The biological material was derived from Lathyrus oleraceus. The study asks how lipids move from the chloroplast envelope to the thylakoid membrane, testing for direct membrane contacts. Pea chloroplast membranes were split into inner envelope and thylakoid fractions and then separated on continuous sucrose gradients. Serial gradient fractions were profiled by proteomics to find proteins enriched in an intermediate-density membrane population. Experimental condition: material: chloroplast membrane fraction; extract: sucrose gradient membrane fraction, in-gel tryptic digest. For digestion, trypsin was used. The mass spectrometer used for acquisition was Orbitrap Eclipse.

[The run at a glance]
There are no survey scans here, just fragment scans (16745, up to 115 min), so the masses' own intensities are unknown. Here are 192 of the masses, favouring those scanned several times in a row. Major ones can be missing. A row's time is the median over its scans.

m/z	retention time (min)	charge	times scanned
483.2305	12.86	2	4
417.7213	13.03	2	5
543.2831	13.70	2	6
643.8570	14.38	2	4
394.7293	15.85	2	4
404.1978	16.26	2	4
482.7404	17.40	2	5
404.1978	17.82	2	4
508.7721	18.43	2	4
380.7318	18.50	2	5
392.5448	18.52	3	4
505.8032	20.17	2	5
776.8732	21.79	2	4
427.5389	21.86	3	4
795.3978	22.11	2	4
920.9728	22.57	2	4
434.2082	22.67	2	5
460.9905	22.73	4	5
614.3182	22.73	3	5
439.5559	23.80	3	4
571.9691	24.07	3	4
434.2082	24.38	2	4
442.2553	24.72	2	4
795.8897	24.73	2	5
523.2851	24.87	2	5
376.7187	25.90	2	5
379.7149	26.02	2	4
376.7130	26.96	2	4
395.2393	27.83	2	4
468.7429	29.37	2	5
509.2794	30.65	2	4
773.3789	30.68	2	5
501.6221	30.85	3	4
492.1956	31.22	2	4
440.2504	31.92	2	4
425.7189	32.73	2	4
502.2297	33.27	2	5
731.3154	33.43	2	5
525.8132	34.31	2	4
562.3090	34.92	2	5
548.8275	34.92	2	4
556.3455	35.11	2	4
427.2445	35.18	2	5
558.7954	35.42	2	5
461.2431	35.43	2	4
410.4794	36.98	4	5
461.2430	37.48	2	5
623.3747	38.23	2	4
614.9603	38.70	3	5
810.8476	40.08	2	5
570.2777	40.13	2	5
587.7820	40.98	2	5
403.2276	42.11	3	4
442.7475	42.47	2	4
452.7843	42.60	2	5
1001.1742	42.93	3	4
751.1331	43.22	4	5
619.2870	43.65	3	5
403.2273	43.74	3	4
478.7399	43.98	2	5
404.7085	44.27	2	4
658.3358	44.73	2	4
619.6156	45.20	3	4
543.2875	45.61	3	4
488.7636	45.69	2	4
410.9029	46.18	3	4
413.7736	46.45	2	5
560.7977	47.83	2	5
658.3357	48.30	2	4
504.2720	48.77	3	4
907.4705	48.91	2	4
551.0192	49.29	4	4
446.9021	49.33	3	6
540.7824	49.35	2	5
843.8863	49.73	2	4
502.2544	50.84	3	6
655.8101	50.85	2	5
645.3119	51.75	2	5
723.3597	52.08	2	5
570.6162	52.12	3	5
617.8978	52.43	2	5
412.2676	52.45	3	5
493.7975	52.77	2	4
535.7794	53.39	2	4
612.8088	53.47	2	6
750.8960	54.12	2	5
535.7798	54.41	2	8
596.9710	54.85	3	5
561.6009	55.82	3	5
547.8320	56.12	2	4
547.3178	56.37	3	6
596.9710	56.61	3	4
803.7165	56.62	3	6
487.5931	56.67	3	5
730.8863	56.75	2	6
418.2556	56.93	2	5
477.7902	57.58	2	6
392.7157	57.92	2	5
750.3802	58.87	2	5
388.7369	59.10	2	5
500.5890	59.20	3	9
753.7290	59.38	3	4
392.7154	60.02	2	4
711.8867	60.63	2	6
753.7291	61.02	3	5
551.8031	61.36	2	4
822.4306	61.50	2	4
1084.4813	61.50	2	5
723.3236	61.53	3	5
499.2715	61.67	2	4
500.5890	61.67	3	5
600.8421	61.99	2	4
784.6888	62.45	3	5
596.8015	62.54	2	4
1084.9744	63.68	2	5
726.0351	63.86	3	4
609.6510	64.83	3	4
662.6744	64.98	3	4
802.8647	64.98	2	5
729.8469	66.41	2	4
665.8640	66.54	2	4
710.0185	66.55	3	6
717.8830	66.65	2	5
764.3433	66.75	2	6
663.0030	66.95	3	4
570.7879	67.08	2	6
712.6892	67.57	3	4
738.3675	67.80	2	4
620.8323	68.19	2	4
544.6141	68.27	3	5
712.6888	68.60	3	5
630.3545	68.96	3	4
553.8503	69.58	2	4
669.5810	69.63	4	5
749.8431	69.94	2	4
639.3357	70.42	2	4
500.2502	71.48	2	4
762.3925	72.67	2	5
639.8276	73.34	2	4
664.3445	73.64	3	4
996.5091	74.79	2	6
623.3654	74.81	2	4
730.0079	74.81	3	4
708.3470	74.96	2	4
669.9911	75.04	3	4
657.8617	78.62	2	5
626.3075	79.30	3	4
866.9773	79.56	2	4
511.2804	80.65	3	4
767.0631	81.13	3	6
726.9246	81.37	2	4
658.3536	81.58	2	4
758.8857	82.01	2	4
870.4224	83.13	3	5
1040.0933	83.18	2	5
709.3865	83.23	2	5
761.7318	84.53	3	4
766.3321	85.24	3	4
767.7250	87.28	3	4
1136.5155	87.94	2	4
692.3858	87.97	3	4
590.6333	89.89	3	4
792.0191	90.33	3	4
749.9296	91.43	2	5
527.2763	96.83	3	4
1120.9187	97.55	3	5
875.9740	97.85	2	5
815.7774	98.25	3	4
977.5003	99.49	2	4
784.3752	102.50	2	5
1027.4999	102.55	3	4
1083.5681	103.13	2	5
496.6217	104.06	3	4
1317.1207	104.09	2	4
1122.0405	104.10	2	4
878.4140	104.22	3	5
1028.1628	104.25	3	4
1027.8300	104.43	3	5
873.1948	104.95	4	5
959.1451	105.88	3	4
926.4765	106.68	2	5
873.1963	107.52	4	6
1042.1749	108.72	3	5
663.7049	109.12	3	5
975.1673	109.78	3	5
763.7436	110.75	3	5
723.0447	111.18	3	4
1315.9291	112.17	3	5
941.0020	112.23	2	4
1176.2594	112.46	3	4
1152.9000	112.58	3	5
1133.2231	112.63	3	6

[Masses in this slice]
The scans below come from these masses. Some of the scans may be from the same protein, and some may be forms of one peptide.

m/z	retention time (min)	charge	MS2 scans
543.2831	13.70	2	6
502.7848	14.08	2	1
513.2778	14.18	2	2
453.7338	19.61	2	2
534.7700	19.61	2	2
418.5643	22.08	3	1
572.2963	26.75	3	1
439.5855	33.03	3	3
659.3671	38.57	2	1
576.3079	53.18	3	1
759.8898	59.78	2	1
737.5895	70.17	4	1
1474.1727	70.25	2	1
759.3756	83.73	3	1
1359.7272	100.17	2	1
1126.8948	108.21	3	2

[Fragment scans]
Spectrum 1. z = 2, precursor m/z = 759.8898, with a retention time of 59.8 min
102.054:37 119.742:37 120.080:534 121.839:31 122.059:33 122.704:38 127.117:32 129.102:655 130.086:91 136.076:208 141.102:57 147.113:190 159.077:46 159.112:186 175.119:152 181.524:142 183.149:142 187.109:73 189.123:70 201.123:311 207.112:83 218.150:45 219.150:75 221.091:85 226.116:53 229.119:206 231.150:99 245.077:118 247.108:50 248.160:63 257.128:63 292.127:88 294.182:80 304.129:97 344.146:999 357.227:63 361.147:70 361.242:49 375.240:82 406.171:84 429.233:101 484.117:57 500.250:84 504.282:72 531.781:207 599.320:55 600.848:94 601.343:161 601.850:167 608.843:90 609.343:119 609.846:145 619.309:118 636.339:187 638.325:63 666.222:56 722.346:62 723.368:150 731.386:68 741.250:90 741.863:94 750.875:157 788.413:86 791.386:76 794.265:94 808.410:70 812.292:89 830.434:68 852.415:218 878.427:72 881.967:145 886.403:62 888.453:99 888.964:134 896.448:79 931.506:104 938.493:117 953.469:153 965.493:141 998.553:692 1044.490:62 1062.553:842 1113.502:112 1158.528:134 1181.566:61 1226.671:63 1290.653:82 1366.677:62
Candidates: {"VEDLPIESQM[Oxidation]LTK": 0.99}
Source protein: Protein translocase subunit SecA, chloroplastic (SecA, Q41062)
Ion assignments: 102.054: imm(E), 129.102: y(1)-H2O, 130.086: y(1)-NH3, 147.113: y(1), 201.123: a(2), 229.119: b(2), 248.160: y(2), 344.146: b(3), 361.242: y(3), 531.781: y(9)(2+), 619.309: y(5)-NH3, 636.339: y(5), 723.368: y(6), 750.875: p-H2O(2+), 788.413: y(7)-CH4SO, 852.415: y(7), 965.493: y(8), 998.553: y(9)-CH4SO, 1062.553: y(9), 1158.528: b(10), 1226.671: y(11)-CH4SO, 1290.653: y(11)

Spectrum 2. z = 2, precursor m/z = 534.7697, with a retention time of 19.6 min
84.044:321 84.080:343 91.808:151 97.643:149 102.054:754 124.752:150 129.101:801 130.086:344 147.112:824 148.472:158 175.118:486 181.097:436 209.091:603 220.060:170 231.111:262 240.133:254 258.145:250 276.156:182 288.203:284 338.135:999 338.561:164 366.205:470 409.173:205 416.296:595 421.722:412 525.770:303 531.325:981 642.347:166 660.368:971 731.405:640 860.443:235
Candidates: {"[Gln->pyro-Glu]-QPEAEDKIR": 0.99}
Source protein: ATP synthase subunit alpha (KIW84_076814, A0A9D5A1N3)
Ion assignments: 84.044: a(1), 84.080: imm(K-NH3), 102.054: imm(E), 175.118: y(1), 181.097: a(2), 209.091: b(2), 288.203: y(2), 338.135: b(3), 366.205: y(6)(2+), 409.173: b(4), 416.296: y(3), 421.722: y(7)-H2O(2+), 525.770: p-H2O(2+), 531.325: y(4), 642.347: y(5)-H2O, 660.368: y(5), 731.405: y(6), 860.443: y(7)

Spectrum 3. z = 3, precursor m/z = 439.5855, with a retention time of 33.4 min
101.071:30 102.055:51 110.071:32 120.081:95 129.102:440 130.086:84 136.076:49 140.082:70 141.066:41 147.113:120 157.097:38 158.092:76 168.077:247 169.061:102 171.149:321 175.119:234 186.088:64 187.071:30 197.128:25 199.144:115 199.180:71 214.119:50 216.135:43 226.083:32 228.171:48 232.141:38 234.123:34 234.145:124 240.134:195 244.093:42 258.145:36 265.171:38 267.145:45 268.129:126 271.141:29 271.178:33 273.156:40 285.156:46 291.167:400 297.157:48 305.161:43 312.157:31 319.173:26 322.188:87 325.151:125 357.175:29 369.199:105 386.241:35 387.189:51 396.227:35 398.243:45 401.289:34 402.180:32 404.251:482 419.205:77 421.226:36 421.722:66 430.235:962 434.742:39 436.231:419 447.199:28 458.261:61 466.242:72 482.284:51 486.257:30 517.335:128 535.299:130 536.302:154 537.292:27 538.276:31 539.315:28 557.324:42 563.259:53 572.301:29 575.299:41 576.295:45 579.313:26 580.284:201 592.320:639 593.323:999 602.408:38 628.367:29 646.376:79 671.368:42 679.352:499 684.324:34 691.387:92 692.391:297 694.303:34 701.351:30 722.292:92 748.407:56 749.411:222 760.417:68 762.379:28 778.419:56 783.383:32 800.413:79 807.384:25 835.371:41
Candidates: {"VKETVNEIIGSK": 0.99}
Source protein: Cyanobacterial aminoacyl-tRNA synthetase CAAD domain-containing protein (KIW84_045588, A0A9D4XJG1)
Ion assignments: 102.055: imm(E), 129.102: y(1)-H2O, 130.086: y(1)-NH3, 147.113: y(1), 216.135: y(2)-H2O, 228.171: b(2), 234.145: y(2), 273.156: y(3)-H2O, 291.167: y(3), 386.241: y(4)-H2O, 404.251: y(4), 458.261: b(4), 517.335: y(5), 539.315: b(5)-H2O, 557.324: b(5), 628.367: y(6)-H2O, 646.376: y(6), 671.368: b(6), 760.417: y(7), 783.383: b(7)-NH3, 800.413: b(7)
Likely also present: QGVGVNFR/2 at m/z 438.74, with 175.119: y(1), 186.088: b(2), 285.156: b(3), 322.188: y(2), 436.231: y(3), 535.299: y(4), 592.320: y(5), 691.387: y(6), 748.407: y(7)

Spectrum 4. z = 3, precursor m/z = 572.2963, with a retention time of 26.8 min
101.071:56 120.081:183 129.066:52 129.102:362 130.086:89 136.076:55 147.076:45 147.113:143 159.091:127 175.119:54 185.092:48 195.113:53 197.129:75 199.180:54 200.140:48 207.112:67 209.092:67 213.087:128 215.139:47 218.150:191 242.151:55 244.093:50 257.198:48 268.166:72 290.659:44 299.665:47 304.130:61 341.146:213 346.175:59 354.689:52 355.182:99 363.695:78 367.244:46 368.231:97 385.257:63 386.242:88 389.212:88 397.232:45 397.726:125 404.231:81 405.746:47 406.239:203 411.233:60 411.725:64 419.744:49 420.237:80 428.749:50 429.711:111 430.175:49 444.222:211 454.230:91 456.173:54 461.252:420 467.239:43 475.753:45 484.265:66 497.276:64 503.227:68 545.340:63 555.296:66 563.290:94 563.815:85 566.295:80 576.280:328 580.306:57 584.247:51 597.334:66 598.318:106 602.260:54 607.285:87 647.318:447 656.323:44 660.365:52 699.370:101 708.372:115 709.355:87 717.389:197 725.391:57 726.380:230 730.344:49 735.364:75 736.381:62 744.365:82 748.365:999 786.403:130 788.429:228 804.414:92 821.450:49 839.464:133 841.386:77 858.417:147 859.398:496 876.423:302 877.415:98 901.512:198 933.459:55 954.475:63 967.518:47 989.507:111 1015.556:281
Candidates: {"KKEPDQLQTADGWAK": 0.99}
Source protein: Photosystem I reaction center subunit XI, chloroplastic (E1C9L1)
Ion assignments: 101.071: imm(Q), 129.102: b(2)(2+), 130.086: y(1)-NH3, 147.113: y(1), 159.091: imm(W), 185.092: int PD-CO, 200.140: y(2)-H2O, 213.087: int PD, 218.150: y(2), 242.151: b(4)(2+), 244.093: int DQ, 257.198: b(2), 290.659: b(5)-H2O(2+), 299.665: b(5)(2+), 341.146: int PDQ, 354.689: b(6)-H2O(2+), 355.182: b(6)-NH3(2+), 363.695: b(6)(2+), 368.231: b(3)-H2O, 386.242: b(3), 404.231: y(3), 411.233: b(7)-H2O(2+), 411.725: b(7)-NH3(2+), 420.237: b(7)(2+), 429.711: y(8)-H2O(2+), 430.175: int ADGW, 444.222: y(4)-NH3, 454.230: int PDQL, 461.252: y(4), 475.753: b(8)-NH3(2+), 484.265: b(8)(2+), 566.295: p-H2O(3+), 576.280: y(5), 580.306: b(5)-H2O, 598.318: b(5), 647.318: y(6), 656.323: b(12)(2+), 708.372: b(6)-H2O, 709.355: b(6)-NH3, 726.380: b(6), 730.344: y(7)-H2O, 748.365: y(7), 821.450: b(7)-H2O, 839.464: b(7), 858.417: y(8)-H2O, 859.398: y(8)-NH3, 876.423: y(8), 967.518: b(8), 989.507: y(9)

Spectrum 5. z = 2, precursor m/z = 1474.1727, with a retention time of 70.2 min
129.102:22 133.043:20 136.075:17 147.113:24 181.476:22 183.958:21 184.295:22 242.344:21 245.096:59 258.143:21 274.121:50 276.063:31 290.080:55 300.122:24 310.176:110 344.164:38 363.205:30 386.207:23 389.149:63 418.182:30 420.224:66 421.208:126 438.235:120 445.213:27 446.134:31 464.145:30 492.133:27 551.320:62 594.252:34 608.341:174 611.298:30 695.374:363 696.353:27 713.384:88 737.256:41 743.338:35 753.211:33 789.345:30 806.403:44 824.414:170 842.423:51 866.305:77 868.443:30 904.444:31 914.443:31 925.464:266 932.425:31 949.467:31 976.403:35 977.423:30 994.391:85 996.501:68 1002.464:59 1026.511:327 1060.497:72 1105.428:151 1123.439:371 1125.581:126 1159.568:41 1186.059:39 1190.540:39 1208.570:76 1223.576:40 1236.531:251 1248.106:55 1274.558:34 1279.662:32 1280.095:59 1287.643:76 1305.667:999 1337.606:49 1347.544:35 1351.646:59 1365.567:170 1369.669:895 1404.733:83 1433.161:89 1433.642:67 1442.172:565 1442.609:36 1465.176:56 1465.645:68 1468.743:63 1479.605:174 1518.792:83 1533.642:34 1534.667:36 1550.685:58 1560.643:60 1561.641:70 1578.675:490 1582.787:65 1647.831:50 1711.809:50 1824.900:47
Candidates: {"LC[Carbamidomethyl]DSTC[Carbamidomethyl]EKELENVPM[Oxidation]VTTESGLQYK": 0.99}
Source protein: peptidylprolyl isomerase (KIW84_075613, A0A9D4VVT5)
Ion assignments: 129.102: y(1)-H2O, 133.043: imm(C(cam)), 136.075: imm(Y), 147.113: y(1), 245.096: int PM[Oxidation], 258.143: int EK, 274.121: b(2), 276.063: int C[Carbamidomethyl]D, 290.080: int C[Carbamidomethyl]E, 310.176: y(2), 344.164: int VPM[Oxidation], 386.207: int SGLQ, 389.149: b(3), 420.224: y(3)-H2O, 421.208: y(3)-NH3, 438.235: y(3), 445.213: int PM[Oxidation]VT, 464.145: int C[Carbamidomethyl]DST, 551.320: y(4), 608.341: y(5), 695.374: y(6), 737.256: b(6), 806.403: y(7)-H2O, 824.414: y(7), 866.305: b(7), 904.444: y(16)-NH3(2+), 925.464: y(8), 994.391: b(8), 1026.511: y(9), 1105.428: b(9)-H2O, 1123.439: b(9), 1125.581: y(10), 1186.059: y(20)(2+), 1236.531: b(10), 1248.106: y(22)-CH4SO(2+), 1280.095: y(22)(2+), 1305.667: y(12)-CH4SO, 1337.606: y(23)(2+), 1347.544: b(11)-H2O, 1351.646: y(12)-H2O, 1365.567: b(11), 1369.669: y(12), 1404.733: y(13)-CH4SO, 1442.172: p-CH4SO(2+), 1465.176: p-H2O(2+), 1465.645: p-NH3(2+), 1468.743: y(13), 1479.605: b(12), 1550.685: a(13), 1561.641: b(13)-NH3, 1578.675: b(13), 1582.787: y(14), 1647.831: y(15)-CH4SO, 1711.809: y(15), 1824.900: y(16)

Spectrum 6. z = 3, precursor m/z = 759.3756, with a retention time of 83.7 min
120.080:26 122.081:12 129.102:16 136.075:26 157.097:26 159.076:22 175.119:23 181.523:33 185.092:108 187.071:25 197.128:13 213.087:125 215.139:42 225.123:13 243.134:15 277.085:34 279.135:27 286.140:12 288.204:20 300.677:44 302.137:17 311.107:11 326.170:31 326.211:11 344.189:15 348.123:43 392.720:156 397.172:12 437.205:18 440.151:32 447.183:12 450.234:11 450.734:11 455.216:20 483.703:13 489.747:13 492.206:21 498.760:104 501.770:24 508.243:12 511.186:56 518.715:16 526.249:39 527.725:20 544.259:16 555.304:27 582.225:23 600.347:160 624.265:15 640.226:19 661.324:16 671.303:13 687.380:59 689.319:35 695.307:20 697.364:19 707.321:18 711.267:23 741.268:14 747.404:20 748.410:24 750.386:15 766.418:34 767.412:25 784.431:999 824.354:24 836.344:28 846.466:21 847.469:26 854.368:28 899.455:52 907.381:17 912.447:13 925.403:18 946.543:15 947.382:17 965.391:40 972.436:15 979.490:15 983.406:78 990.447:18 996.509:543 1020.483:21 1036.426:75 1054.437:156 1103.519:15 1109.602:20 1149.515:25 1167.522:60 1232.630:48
Candidates: {"ELTEAYM[Oxidation]EALIPDPSPTNIR": 0.99}
Source protein: ATP-dependent zinc metalloprotease FTSH 12 (KIW84_044279, A0A9D4XHG0)
Ion assignments: 136.075: imm(Y), 157.097: int PS-CO, 175.119: y(1), 185.092: int PS, 213.087: int PD, 215.139: a(2), 225.123: b(2)-H2O, 243.134: b(2), 277.085: int M[Oxidation]E, 286.140: int SPT, 288.204: y(2), 300.677: y(5)(2+), 302.137: int TEA, 311.107: int YM[Oxidation], 326.170: b(3)-H2O, 344.189: y(6)(2+), 348.123: int M[Oxidation]EA, 392.720: y(7)(2+), 397.172: int PDPS, 440.151: int YM[Oxidation]E, 450.234: y(8)(2+), 450.734: y(8)(2+) isotope, 455.216: b(4)-H2O, 489.747: y(9)-H2O(2+), 498.760: y(9)(2+), 511.186: int EAYM[Oxidation], 526.249: b(5)-H2O, 544.259: b(5), 555.304: y(10)(2+), 600.347: y(5), 687.380: y(6), 689.319: b(6)-H2O, 707.321: b(6), 766.418: y(7)-H2O, 767.412: y(7)-NH3, 784.431: y(7), 836.344: b(7)-H2O, 854.368: b(7), 899.455: y(8), 965.391: b(8)-H2O, 979.490: y(9)-NH3, 983.406: b(8), 990.447: b(9)-CH4SO, 996.509: y(9), 1036.426: b(9)-H2O, 1054.437: b(9), 1103.519: b(10)-CH4SO, 1109.602: y(10), 1149.515: b(10)-H2O, 1167.522: b(10)

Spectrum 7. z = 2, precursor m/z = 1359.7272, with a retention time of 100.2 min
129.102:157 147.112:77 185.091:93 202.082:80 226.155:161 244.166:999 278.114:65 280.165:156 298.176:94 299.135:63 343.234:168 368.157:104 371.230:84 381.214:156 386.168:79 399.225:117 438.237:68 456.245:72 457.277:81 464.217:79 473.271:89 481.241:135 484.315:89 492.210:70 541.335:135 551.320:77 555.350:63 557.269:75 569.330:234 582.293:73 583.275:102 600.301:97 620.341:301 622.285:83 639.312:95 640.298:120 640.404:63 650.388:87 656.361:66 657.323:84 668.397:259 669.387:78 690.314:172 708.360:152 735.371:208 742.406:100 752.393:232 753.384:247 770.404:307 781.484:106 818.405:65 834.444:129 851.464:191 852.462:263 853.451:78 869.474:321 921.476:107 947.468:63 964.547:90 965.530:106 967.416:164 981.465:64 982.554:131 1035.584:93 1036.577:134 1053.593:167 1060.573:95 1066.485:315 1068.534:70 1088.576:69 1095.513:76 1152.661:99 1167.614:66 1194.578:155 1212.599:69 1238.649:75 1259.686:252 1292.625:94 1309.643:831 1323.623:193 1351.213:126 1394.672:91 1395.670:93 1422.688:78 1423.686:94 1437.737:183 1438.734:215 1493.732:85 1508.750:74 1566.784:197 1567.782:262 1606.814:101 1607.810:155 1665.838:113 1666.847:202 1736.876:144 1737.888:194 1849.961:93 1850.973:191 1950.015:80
Candidates: {"NSPSLTGLVLAVEKPGSFSVDYNVPK": 0.99}
Source protein: Outer envelope pore protein 24, chloroplastic (OEP24, O49929)
Ion assignments: 129.102: y(1)-H2O, 147.112: y(1), 185.091: int SP, 202.082: b(2), 226.155: y(2)-H2O, 244.166: y(2), 278.114: int YN, 280.165: int PSL-H2O, 298.176: int PSL, 299.135: b(3), 343.234: y(3), 368.157: b(4)-H2O, 371.230: int TGLV, 386.168: b(4), 399.225: int PSLT, 456.245: int PSLTG, 457.277: y(4), 481.241: b(5)-H2O, 492.210: int VDYN, 569.330: int PSLTGL, 582.293: b(6)-H2O, 583.275: b(6)-NH3, 600.301: b(6), 620.341: y(5), 639.312: b(7)-H2O, 640.298: b(7)-NH3, 657.323: b(7), 735.371: y(6), 742.406: a(8), 752.393: b(8)-H2O, 753.384: b(8)-NH3, 770.404: b(8), 834.444: y(7), 851.464: b(9)-H2O, 869.474: b(9), 921.476: y(8), 964.547: b(10)-H2O, 965.530: b(10)-NH3, 982.554: b(10), 1035.584: b(11)-H2O, 1036.577: b(11)-NH3, 1053.593: b(11), 1068.534: y(9), 1152.661: b(12), 1194.578: y(11)-H2O, 1212.599: y(11), 1292.625: y(12)-NH3, 1309.643: y(12), 1351.213: p-NH3(2+), 1437.737: y(13), 1438.734: y(13) isotope, 1566.784: y(14), 1567.782: y(14) isotope, 1665.838: y(15), 1666.847: y(15) isotope, 1736.876: y(16), 1737.888: y(16) isotope, 1849.961: y(17), 1850.973: y(17) isotope

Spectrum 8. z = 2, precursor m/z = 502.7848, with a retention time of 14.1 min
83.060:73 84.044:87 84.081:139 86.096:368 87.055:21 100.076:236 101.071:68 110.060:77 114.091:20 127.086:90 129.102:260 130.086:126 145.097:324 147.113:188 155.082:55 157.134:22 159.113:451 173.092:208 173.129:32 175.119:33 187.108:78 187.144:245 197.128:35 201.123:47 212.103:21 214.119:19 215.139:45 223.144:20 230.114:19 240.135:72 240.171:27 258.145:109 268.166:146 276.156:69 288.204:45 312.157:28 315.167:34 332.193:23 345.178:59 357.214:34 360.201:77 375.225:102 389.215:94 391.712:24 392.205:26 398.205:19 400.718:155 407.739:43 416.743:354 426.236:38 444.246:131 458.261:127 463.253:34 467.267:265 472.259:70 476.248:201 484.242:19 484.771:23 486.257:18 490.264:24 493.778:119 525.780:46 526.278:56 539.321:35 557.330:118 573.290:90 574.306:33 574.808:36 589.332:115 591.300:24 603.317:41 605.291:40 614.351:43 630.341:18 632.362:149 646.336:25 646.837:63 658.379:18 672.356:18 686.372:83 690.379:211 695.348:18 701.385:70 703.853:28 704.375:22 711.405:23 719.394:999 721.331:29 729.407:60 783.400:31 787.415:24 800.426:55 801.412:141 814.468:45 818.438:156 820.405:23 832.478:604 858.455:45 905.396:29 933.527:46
Candidates: {"ATLSEKVEK": 0.99}
Source protein: Thioredoxin M-type, chloroplastic (P48384)
Ion assignments: 84.044: imm(E-H2O), 84.081: imm(K-NH3), 86.096: imm(L/I), 129.102: y(1)-H2O, 130.086: y(1)-NH3, 145.097: a(2), 147.113: y(1), 155.082: b(2)-H2O, 173.092: b(2), 173.129: int LS-CO, 187.144: int TL-CO, 197.128: int TL-H2O, 201.123: int LS, 215.139: int TL, 258.145: y(2)-H2O, 268.166: b(3)-H2O, 276.156: y(2), 345.178: int SEK, 357.214: y(3)-H2O, 360.201: y(6)(2+), 375.225: y(3), 407.739: y(7)-H2O(2+), 416.743: y(7)(2+), 444.246: int SEKV, 458.261: y(8)-H2O(2+), 467.267: y(8)(2+), 484.242: b(5)-H2O, 486.257: int EKVE, 493.778: p-H2O(2+), 614.351: y(5)-H2O, 630.341: b(6), 632.362: y(5), 701.385: y(6)-H2O, 711.405: b(7)-H2O, 719.394: y(6), 814.468: y(7)-H2O, 832.478: y(7), 858.455: b(8), 933.527: y(8)

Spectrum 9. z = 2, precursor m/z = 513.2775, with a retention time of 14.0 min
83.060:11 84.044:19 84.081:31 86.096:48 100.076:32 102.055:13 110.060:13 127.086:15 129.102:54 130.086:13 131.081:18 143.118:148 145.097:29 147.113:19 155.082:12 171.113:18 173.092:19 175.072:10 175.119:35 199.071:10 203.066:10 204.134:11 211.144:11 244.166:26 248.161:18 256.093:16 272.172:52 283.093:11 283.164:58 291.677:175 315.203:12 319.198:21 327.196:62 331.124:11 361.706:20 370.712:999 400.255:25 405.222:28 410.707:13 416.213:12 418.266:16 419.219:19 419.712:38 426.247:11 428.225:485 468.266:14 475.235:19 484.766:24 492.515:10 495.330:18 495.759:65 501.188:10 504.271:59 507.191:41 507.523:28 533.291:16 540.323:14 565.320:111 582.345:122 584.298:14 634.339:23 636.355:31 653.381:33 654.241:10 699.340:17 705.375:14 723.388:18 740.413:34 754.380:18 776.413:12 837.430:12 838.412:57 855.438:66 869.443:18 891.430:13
Candidates: {"GLN[Deamidated]SAPGRPR": 0.99}
Source protein: peptidylprolyl isomerase (KIW84_075613, A0A9D4VVT5)
Ion assignments: 86.096: imm(L/I), 127.086: int PG-CO, 143.118: a(2), 155.082: int PG, 171.113: b(2), 175.072: int N[Deamidated]S-CO, 175.119: y(1), 203.066: int N[Deamidated]S, 272.172: y(2), 283.164: y(5)-NH3(2+), 291.677: y(5)(2+), 327.196: y(6)(2+), 361.706: y(7)-H2O(2+), 370.712: y(7)(2+), 419.219: y(8)-H2O(2+), 419.712: y(8)-NH3(2+), 428.225: y(8)(2+), 468.266: y(4)-NH3, 484.766: y(9)(2+), 504.271: p-H2O(2+), 565.320: y(5)-NH3, 582.345: y(5), 636.355: y(6)-NH3, 653.381: y(6), 723.388: y(7)-NH3, 740.413: y(7), 754.380: b(8), 837.430: y(8)-H2O, 838.412: y(8)-NH3, 855.438: y(8)

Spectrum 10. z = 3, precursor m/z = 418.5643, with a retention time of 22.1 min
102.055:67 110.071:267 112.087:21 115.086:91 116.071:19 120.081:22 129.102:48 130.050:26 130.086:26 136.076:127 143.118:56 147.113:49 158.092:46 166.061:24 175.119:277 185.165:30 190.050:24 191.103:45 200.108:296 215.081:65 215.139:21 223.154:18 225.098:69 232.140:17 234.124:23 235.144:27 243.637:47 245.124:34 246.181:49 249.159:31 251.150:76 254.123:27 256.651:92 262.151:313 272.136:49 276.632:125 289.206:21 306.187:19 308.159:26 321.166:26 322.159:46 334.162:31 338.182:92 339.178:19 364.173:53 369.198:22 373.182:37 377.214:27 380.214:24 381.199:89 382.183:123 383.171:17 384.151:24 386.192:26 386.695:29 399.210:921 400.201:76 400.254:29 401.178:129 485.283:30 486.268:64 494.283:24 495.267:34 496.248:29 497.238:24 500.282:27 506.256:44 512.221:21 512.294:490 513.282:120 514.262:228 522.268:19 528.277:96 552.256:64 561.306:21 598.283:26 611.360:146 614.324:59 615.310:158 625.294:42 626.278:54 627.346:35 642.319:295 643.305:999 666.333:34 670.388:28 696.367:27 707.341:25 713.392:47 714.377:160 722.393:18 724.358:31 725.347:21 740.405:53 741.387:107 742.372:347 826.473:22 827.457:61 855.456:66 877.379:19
Candidates: not identified

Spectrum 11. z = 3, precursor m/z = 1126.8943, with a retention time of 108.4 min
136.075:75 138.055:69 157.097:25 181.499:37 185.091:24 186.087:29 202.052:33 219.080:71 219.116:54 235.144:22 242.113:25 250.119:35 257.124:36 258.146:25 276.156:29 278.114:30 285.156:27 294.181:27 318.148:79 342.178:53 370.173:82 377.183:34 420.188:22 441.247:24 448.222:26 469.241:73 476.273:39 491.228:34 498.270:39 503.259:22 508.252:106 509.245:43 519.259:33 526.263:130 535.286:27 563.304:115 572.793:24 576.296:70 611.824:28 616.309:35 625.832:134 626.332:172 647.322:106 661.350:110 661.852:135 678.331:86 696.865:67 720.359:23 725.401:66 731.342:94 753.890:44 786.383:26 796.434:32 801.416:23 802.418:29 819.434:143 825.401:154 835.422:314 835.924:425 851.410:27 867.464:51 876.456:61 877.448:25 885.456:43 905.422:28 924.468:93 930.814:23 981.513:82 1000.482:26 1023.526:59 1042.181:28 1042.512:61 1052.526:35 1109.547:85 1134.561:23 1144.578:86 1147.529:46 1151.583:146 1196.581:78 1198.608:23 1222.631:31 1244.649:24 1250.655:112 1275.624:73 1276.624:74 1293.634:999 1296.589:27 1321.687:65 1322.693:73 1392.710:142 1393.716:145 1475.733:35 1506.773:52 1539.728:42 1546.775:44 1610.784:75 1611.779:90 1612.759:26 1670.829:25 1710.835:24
Candidates: {"VGQGPSPPVGFQVAANYVAM[Oxidation]VPSGQVFDSSLEK": 0.99}
Source protein: peptidylprolyl isomerase (KIW84_075613, A0A9D4VVT5)
Ion assignments: 136.075: imm(Y), 157.097: b(2), 185.091: int PS, 186.087: int GQ, 219.080: int AM[Oxidation], 242.113: int GPS, 250.119: int NY-CO, 257.124: int AAN, 258.146: y(2)-H2O, 276.156: y(2), 278.114: int NY, 285.156: b(3), 294.181: int PPV, 318.148: int VAM[Oxidation], 342.178: b(4), 370.173: int QGPS, 377.183: int NYV, 420.188: int AANY, 448.222: int ANYV, 469.241: int PSGQV, 476.273: y(4), 498.270: a(6), 508.252: b(6)-H2O, 526.263: b(6), 535.286: int PSPPVG, 563.304: y(5), 616.309: int PSGQVF, 626.332: int PPVGFQ, 647.322: y(12)(2+), 678.331: y(6), 802.418: b(9)-NH3, 819.434: b(9), 825.401: y(7), 876.456: b(10), 924.468: y(8), 1023.526: b(11), 1052.526: y(9), 1109.547: y(10), 1134.561: b(12)-NH3, 1151.583: b(12), 1196.581: y(11), 1250.655: b(13), 1275.624: y(12)-H2O, 1276.624: y(12)-H2O isotope, 1293.634: y(12), 1321.687: b(14), 1322.693: b(14) isotope, 1475.733: y(14)-CH4SO, 1506.773: b(16), 1539.728: y(14), 1546.775: y(15)-CH4SO, 1610.784: y(15), 1611.779: y(15) isotope

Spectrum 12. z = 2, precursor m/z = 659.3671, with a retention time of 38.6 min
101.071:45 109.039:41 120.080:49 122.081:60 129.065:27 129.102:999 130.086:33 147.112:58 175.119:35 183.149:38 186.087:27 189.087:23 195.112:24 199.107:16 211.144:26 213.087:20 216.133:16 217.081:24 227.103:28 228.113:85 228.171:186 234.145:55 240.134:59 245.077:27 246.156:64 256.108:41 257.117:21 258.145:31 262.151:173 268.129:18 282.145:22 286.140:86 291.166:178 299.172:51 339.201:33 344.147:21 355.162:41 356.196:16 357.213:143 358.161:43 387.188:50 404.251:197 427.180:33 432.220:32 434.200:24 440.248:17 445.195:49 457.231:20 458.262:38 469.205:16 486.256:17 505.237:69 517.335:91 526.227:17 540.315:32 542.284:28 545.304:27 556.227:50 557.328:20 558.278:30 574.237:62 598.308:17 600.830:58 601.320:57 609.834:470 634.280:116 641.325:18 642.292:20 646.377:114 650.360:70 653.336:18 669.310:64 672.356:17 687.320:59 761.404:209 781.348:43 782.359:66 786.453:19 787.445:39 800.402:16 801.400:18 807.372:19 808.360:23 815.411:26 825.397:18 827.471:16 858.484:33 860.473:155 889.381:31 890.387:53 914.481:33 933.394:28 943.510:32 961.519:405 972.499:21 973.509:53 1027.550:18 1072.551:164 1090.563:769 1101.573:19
Compared with scan 3, this peptide measures about 0.98 Da heavier. Recurring here: that scan's b(4), b(5), y(1), y(2), y(3), y(4), y(5) and y(6). Moved by the same mass: that scan's b(6) to 672.356, b(7) to 801.400, y(7) to 761.404.
Candidates: {"VKETVN[Deamidated]EIIGSK": 0.99}
Source protein: Cyanobacterial aminoacyl-tRNA synthetase CAAD domain-containing protein (KIW84_045588, A0A9D4XJG1)
Ion assignments: 129.102: y(1)-H2O, 130.086: y(1)-NH3, 147.112: y(1), 211.144: b(2)-NH3, 216.133: y(2)-H2O, 217.081: int N[Deamidated]E-CO, 228.171: b(2), 234.145: y(2), 240.134: int KE-H2O, 245.077: int N[Deamidated]E, 258.145: int KE, 291.166: y(3), 339.201: b(3)-H2O, 344.147: int VN[Deamidated]E, 357.213: b(3), 358.161: int N[Deamidated]EI, 404.251: y(4), 440.248: b(4)-H2O, 445.195: int ETVN[Deamidated], 457.231: int VN[Deamidated]EI, 458.262: b(4), 517.335: y(5), 557.328: b(5), 600.830: y(11)-H2O(2+), 601.320: y(11)-NH3(2+), 609.834: y(11)(2+), 646.377: y(6), 650.360: p-H2O(2+), 672.356: b(6), 761.404: y(7), 801.400: b(7), 860.473: y(8), 914.481: b(8), 943.510: y(9)-H2O, 961.519: y(9), 1072.551: y(10)-H2O, 1090.563: y(10)

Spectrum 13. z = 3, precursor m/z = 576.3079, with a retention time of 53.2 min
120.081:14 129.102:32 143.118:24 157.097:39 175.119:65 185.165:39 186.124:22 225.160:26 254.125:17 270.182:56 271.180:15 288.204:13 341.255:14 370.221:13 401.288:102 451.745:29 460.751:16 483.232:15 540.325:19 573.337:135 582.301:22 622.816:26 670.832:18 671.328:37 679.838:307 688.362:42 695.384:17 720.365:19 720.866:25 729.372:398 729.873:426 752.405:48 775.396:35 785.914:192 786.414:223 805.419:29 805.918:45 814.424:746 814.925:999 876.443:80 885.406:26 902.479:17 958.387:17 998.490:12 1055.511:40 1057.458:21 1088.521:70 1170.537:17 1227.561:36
Candidates: {"VGLVNRPDTSDGDLIR": 0.99}
Source protein: ATP-dependent zinc metalloprotease FTSH 12 (KIW84_044279, A0A9D4XHG0)
Ion assignments: 129.102: a(2), 157.097: b(2), 175.119: y(1), 270.182: b(3), 271.180: y(2)-NH3, 288.204: y(2), 370.221: int VNR, 401.288: y(3), 483.232: int NRPD, 573.337: y(5), 622.816: y(11)(2+), 670.832: y(12)-H2O(2+), 679.838: y(12)(2+), 688.362: y(6), 720.365: b(14)(2+), 720.866: y(13)-NH3(2+), 729.372: y(13)(2+), 729.873: y(13)(2+) isotope, 775.396: y(7), 785.914: y(14)(2+), 786.414: y(14)(2+) isotope, 805.419: y(15)-H2O(2+), 805.918: y(15)-NH3(2+), 814.424: y(15)(2+), 814.925: y(15)(2+) isotope, 876.443: y(8), 1088.521: y(10)

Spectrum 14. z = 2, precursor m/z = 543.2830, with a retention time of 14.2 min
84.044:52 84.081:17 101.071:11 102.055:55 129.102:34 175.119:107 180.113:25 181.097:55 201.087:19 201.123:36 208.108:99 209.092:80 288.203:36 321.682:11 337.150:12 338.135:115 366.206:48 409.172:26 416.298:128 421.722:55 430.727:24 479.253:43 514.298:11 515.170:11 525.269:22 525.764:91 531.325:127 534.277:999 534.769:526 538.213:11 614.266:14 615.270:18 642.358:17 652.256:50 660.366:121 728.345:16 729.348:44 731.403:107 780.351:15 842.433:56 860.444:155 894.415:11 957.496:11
Relative to scan 2, this peptide measures about 17.03 Da heavier. Recurring here: that scan's y(1), y(2), y(3), y(4), y(5), y(6), y(6)(2+) and y(7).
Candidates: {"QPEAEDKIR": 0.99}
Source protein: ATP synthase subunit alpha (KIW84_076814, A0A9D5A1N3)
Ion assignments: 84.044: imm(E-H2O), 84.081: imm(K-NH3), 101.071: a(1), 102.055: imm(E), 175.119: y(1), 201.087: int EA, 208.108: b(2)-H2O, 209.092: b(2)-NH3, 288.203: y(2), 321.682: y(5)-H2O(2+), 337.150: b(3)-H2O, 338.135: b(3)-NH3, 366.206: y(6)(2+), 409.172: b(4)-NH3, 416.298: y(3), 421.722: y(7)-H2O(2+), 430.727: y(7)(2+), 479.253: y(8)(2+), 514.298: y(4)-NH3, 531.325: y(4), 534.277: p-H2O(2+), 534.769: p-NH3(2+), 538.213: b(5)-NH3, 642.358: y(5)-H2O, 652.256: b(6)-H2O, 660.366: y(5), 731.403: y(6), 780.351: b(7)-H2O, 842.433: y(7)-H2O, 860.444: y(7), 894.415: b(8)-NH3, 957.496: y(8)

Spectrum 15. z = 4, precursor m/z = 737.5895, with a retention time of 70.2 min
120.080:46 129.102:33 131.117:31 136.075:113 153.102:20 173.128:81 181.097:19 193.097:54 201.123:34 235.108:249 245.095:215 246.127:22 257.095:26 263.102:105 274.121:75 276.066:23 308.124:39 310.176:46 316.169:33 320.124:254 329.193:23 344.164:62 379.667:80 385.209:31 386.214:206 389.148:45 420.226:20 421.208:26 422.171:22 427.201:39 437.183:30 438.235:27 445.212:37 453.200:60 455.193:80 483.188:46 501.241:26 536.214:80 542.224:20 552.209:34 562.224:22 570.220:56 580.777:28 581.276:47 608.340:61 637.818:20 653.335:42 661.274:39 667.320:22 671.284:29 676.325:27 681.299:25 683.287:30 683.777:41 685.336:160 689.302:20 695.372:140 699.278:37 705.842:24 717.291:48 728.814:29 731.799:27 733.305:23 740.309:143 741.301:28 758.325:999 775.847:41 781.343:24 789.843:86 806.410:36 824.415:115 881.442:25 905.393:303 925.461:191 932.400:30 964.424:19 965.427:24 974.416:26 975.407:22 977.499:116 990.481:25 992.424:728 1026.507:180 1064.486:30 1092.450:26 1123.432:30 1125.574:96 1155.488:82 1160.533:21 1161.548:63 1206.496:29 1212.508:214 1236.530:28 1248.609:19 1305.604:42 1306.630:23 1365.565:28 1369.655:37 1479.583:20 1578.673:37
The same neutral mass as scan 5, in a different charge state and at about the same time. The peaks in common include that scan's y(3), y(5), y(6), y(7), y(8), y(9), y(10) and y(12).
Candidates: {"LC[Carbamidomethyl]DSTC[Carbamidomethyl]EKELENVPM[Oxidation]VTTESGLQYK": 0.99}
Source protein: peptidylprolyl isomerase (KIW84_075613, A0A9D4VVT5)
Ion assignments: 129.102: y(1)-H2O, 136.075: imm(Y), 246.127: a(2), 274.121: b(2), 310.176: y(2), 344.164: int VPM[Oxidation], 389.148: b(3), 420.226: y(3)-H2O, 421.208: y(3)-NH3, 438.235: y(3), 445.212: int PM[Oxidation]VT, 562.224: b(9)(2+), 608.340: y(5), 653.335: y(12)-CH4SO(2+), 676.325: y(12)-H2O(2+), 683.287: b(11)(2+), 685.336: y(12)(2+), 695.372: y(6), 731.799: b(12)-NH3(2+), 740.309: b(12)(2+), 789.843: b(13)(2+), 806.410: y(7)-H2O, 824.415: y(7), 925.461: y(8), 1026.507: y(9), 1123.432: b(9), 1125.574: y(10), 1236.530: b(10), 1365.565: b(11), 1369.655: y(12), 1578.673: b(13)

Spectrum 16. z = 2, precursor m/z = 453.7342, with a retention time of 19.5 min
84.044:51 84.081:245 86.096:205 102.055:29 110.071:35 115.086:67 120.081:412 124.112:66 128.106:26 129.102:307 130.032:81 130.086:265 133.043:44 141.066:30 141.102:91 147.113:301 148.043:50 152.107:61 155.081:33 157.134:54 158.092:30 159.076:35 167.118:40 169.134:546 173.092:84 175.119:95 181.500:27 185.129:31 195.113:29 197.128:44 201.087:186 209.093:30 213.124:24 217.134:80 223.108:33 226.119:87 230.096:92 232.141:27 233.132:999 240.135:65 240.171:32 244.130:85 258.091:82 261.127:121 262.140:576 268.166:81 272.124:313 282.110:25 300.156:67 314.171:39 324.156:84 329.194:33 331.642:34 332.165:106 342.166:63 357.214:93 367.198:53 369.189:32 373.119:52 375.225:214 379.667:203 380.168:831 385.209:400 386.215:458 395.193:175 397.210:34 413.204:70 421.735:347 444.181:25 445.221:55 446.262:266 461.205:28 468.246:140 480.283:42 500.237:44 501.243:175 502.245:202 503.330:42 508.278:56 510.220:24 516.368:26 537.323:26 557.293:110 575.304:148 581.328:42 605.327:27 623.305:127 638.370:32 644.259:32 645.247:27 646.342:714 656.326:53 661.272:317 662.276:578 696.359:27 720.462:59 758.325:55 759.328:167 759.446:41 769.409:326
Candidates: {"M[Oxidation]IAEAIDK": 0.99}
Source protein: RuBisCO large subunit-binding protein subunit alpha, chloroplastic (P08926)
Ion assignments: 84.044: imm(E-H2O), 84.081: imm(K-NH3), 86.096: imm(L/I), 102.055: imm(E), 129.102: y(1)-H2O, 130.086: y(1)-NH3, 147.113: y(1), 197.128: b(2)-CH4SO, 233.132: a(2), 244.130: y(2)-H2O, 261.127: b(2), 262.140: y(2), 268.166: b(3)-CH4SO, 272.124: int AEA, 300.156: int AID, 314.171: int IAE, 332.165: b(3), 357.214: y(3)-H2O, 375.225: y(3), 385.209: int IAEA, 397.210: b(4)-CH4SO, 421.735: p-CH4SO(2+), 445.221: p-NH3(2+), 446.262: y(4), 461.205: b(4), 468.246: b(5)-CH4SO, 557.293: y(5)-H2O, 575.304: y(5), 581.328: b(6)-CH4SO, 646.342: y(6), 696.359: b(7)-CH4SO

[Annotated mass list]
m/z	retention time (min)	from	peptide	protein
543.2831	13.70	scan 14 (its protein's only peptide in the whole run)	QPEAEDKIR	ATP synthase subunit alpha (A0A9D5A1N3) (rests on one peptide)
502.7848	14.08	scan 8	ATLSEKVEK	Thioredoxin M-type, chloroplastic (P48384)
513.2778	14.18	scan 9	GLN[Deamidated]SAPGRPR	peptidylprolyl isomerase (A0A9D4VVT5)
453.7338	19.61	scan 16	M[Oxidation]IAEAIDK	RuBisCO large subunit-binding protein subunit alpha, chloroplastic (P08926)
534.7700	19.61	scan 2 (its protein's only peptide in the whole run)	[Gln->pyro-Glu]-QPEAEDKIR	ATP synthase subunit alpha (A0A9D5A1N3) (rests on one peptide)
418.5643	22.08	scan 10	unknown	-
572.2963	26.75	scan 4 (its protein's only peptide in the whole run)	KKEPDQLQTADGWAK	Photosystem I reaction center subunit XI, chloroplastic (E1C9L1) (rests on one peptide)
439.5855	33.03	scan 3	VKETVNEIIGSK	Cyanobacterial aminoacyl-tRNA synthetase CAAD domain-containing protein (A0A9D4XJG1)
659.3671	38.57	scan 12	VKETVN[Deamidated]EIIGSK	Cyanobacterial aminoacyl-tRNA synthetase CAAD domain-containing protein (A0A9D4XJG1)
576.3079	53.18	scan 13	VGLVNRPDTSDGDLIR	ATP-dependent zinc metalloprotease FTSH 12 (A0A9D4XHG0)
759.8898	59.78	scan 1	VEDLPIESQM[Oxidation]LTK	SecA
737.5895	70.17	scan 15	LC[Carbamidomethyl]DSTC[Carbamidomethyl]EKELENVPM[Oxidation]VTTESGLQYK	peptidylprolyl isomerase (A0A9D4VVT5)
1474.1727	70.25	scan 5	LC[Carbamidomethyl]DSTC[Carbamidomethyl]EKELENVPM[Oxidation]VTTESGLQYK	peptidylprolyl isomerase (A0A9D4VVT5)
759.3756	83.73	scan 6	ELTEAYM[Oxidation]EALIPDPSPTNIR	ATP-dependent zinc metalloprotease FTSH 12 (A0A9D4XHG0)
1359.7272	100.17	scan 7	NSPSLTGLVLAVEKPGSFSVDYNVPK	OEP24
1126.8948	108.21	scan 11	VGQGPSPPVGFQVAANYVAM[Oxidation]VPSGQVFDSSLEK	peptidylprolyl isomerase (A0A9D4VVT5)

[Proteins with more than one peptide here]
- Scans 5, 9, 11 and 15: 3 peptides of peptidylprolyl isomerase (KIW84_075613, A0A9D4VVT5). These scans cover residues 96-120, 124-156 and 199-208 of its 232 residues.
- Scans 6 and 13: 2 peptides of ATP-dependent zinc metalloprotease FTSH 12 (KIW84_044279, A0A9D4XHG0). These scans cover residues 167-186 and 860-875 of its 990 residues.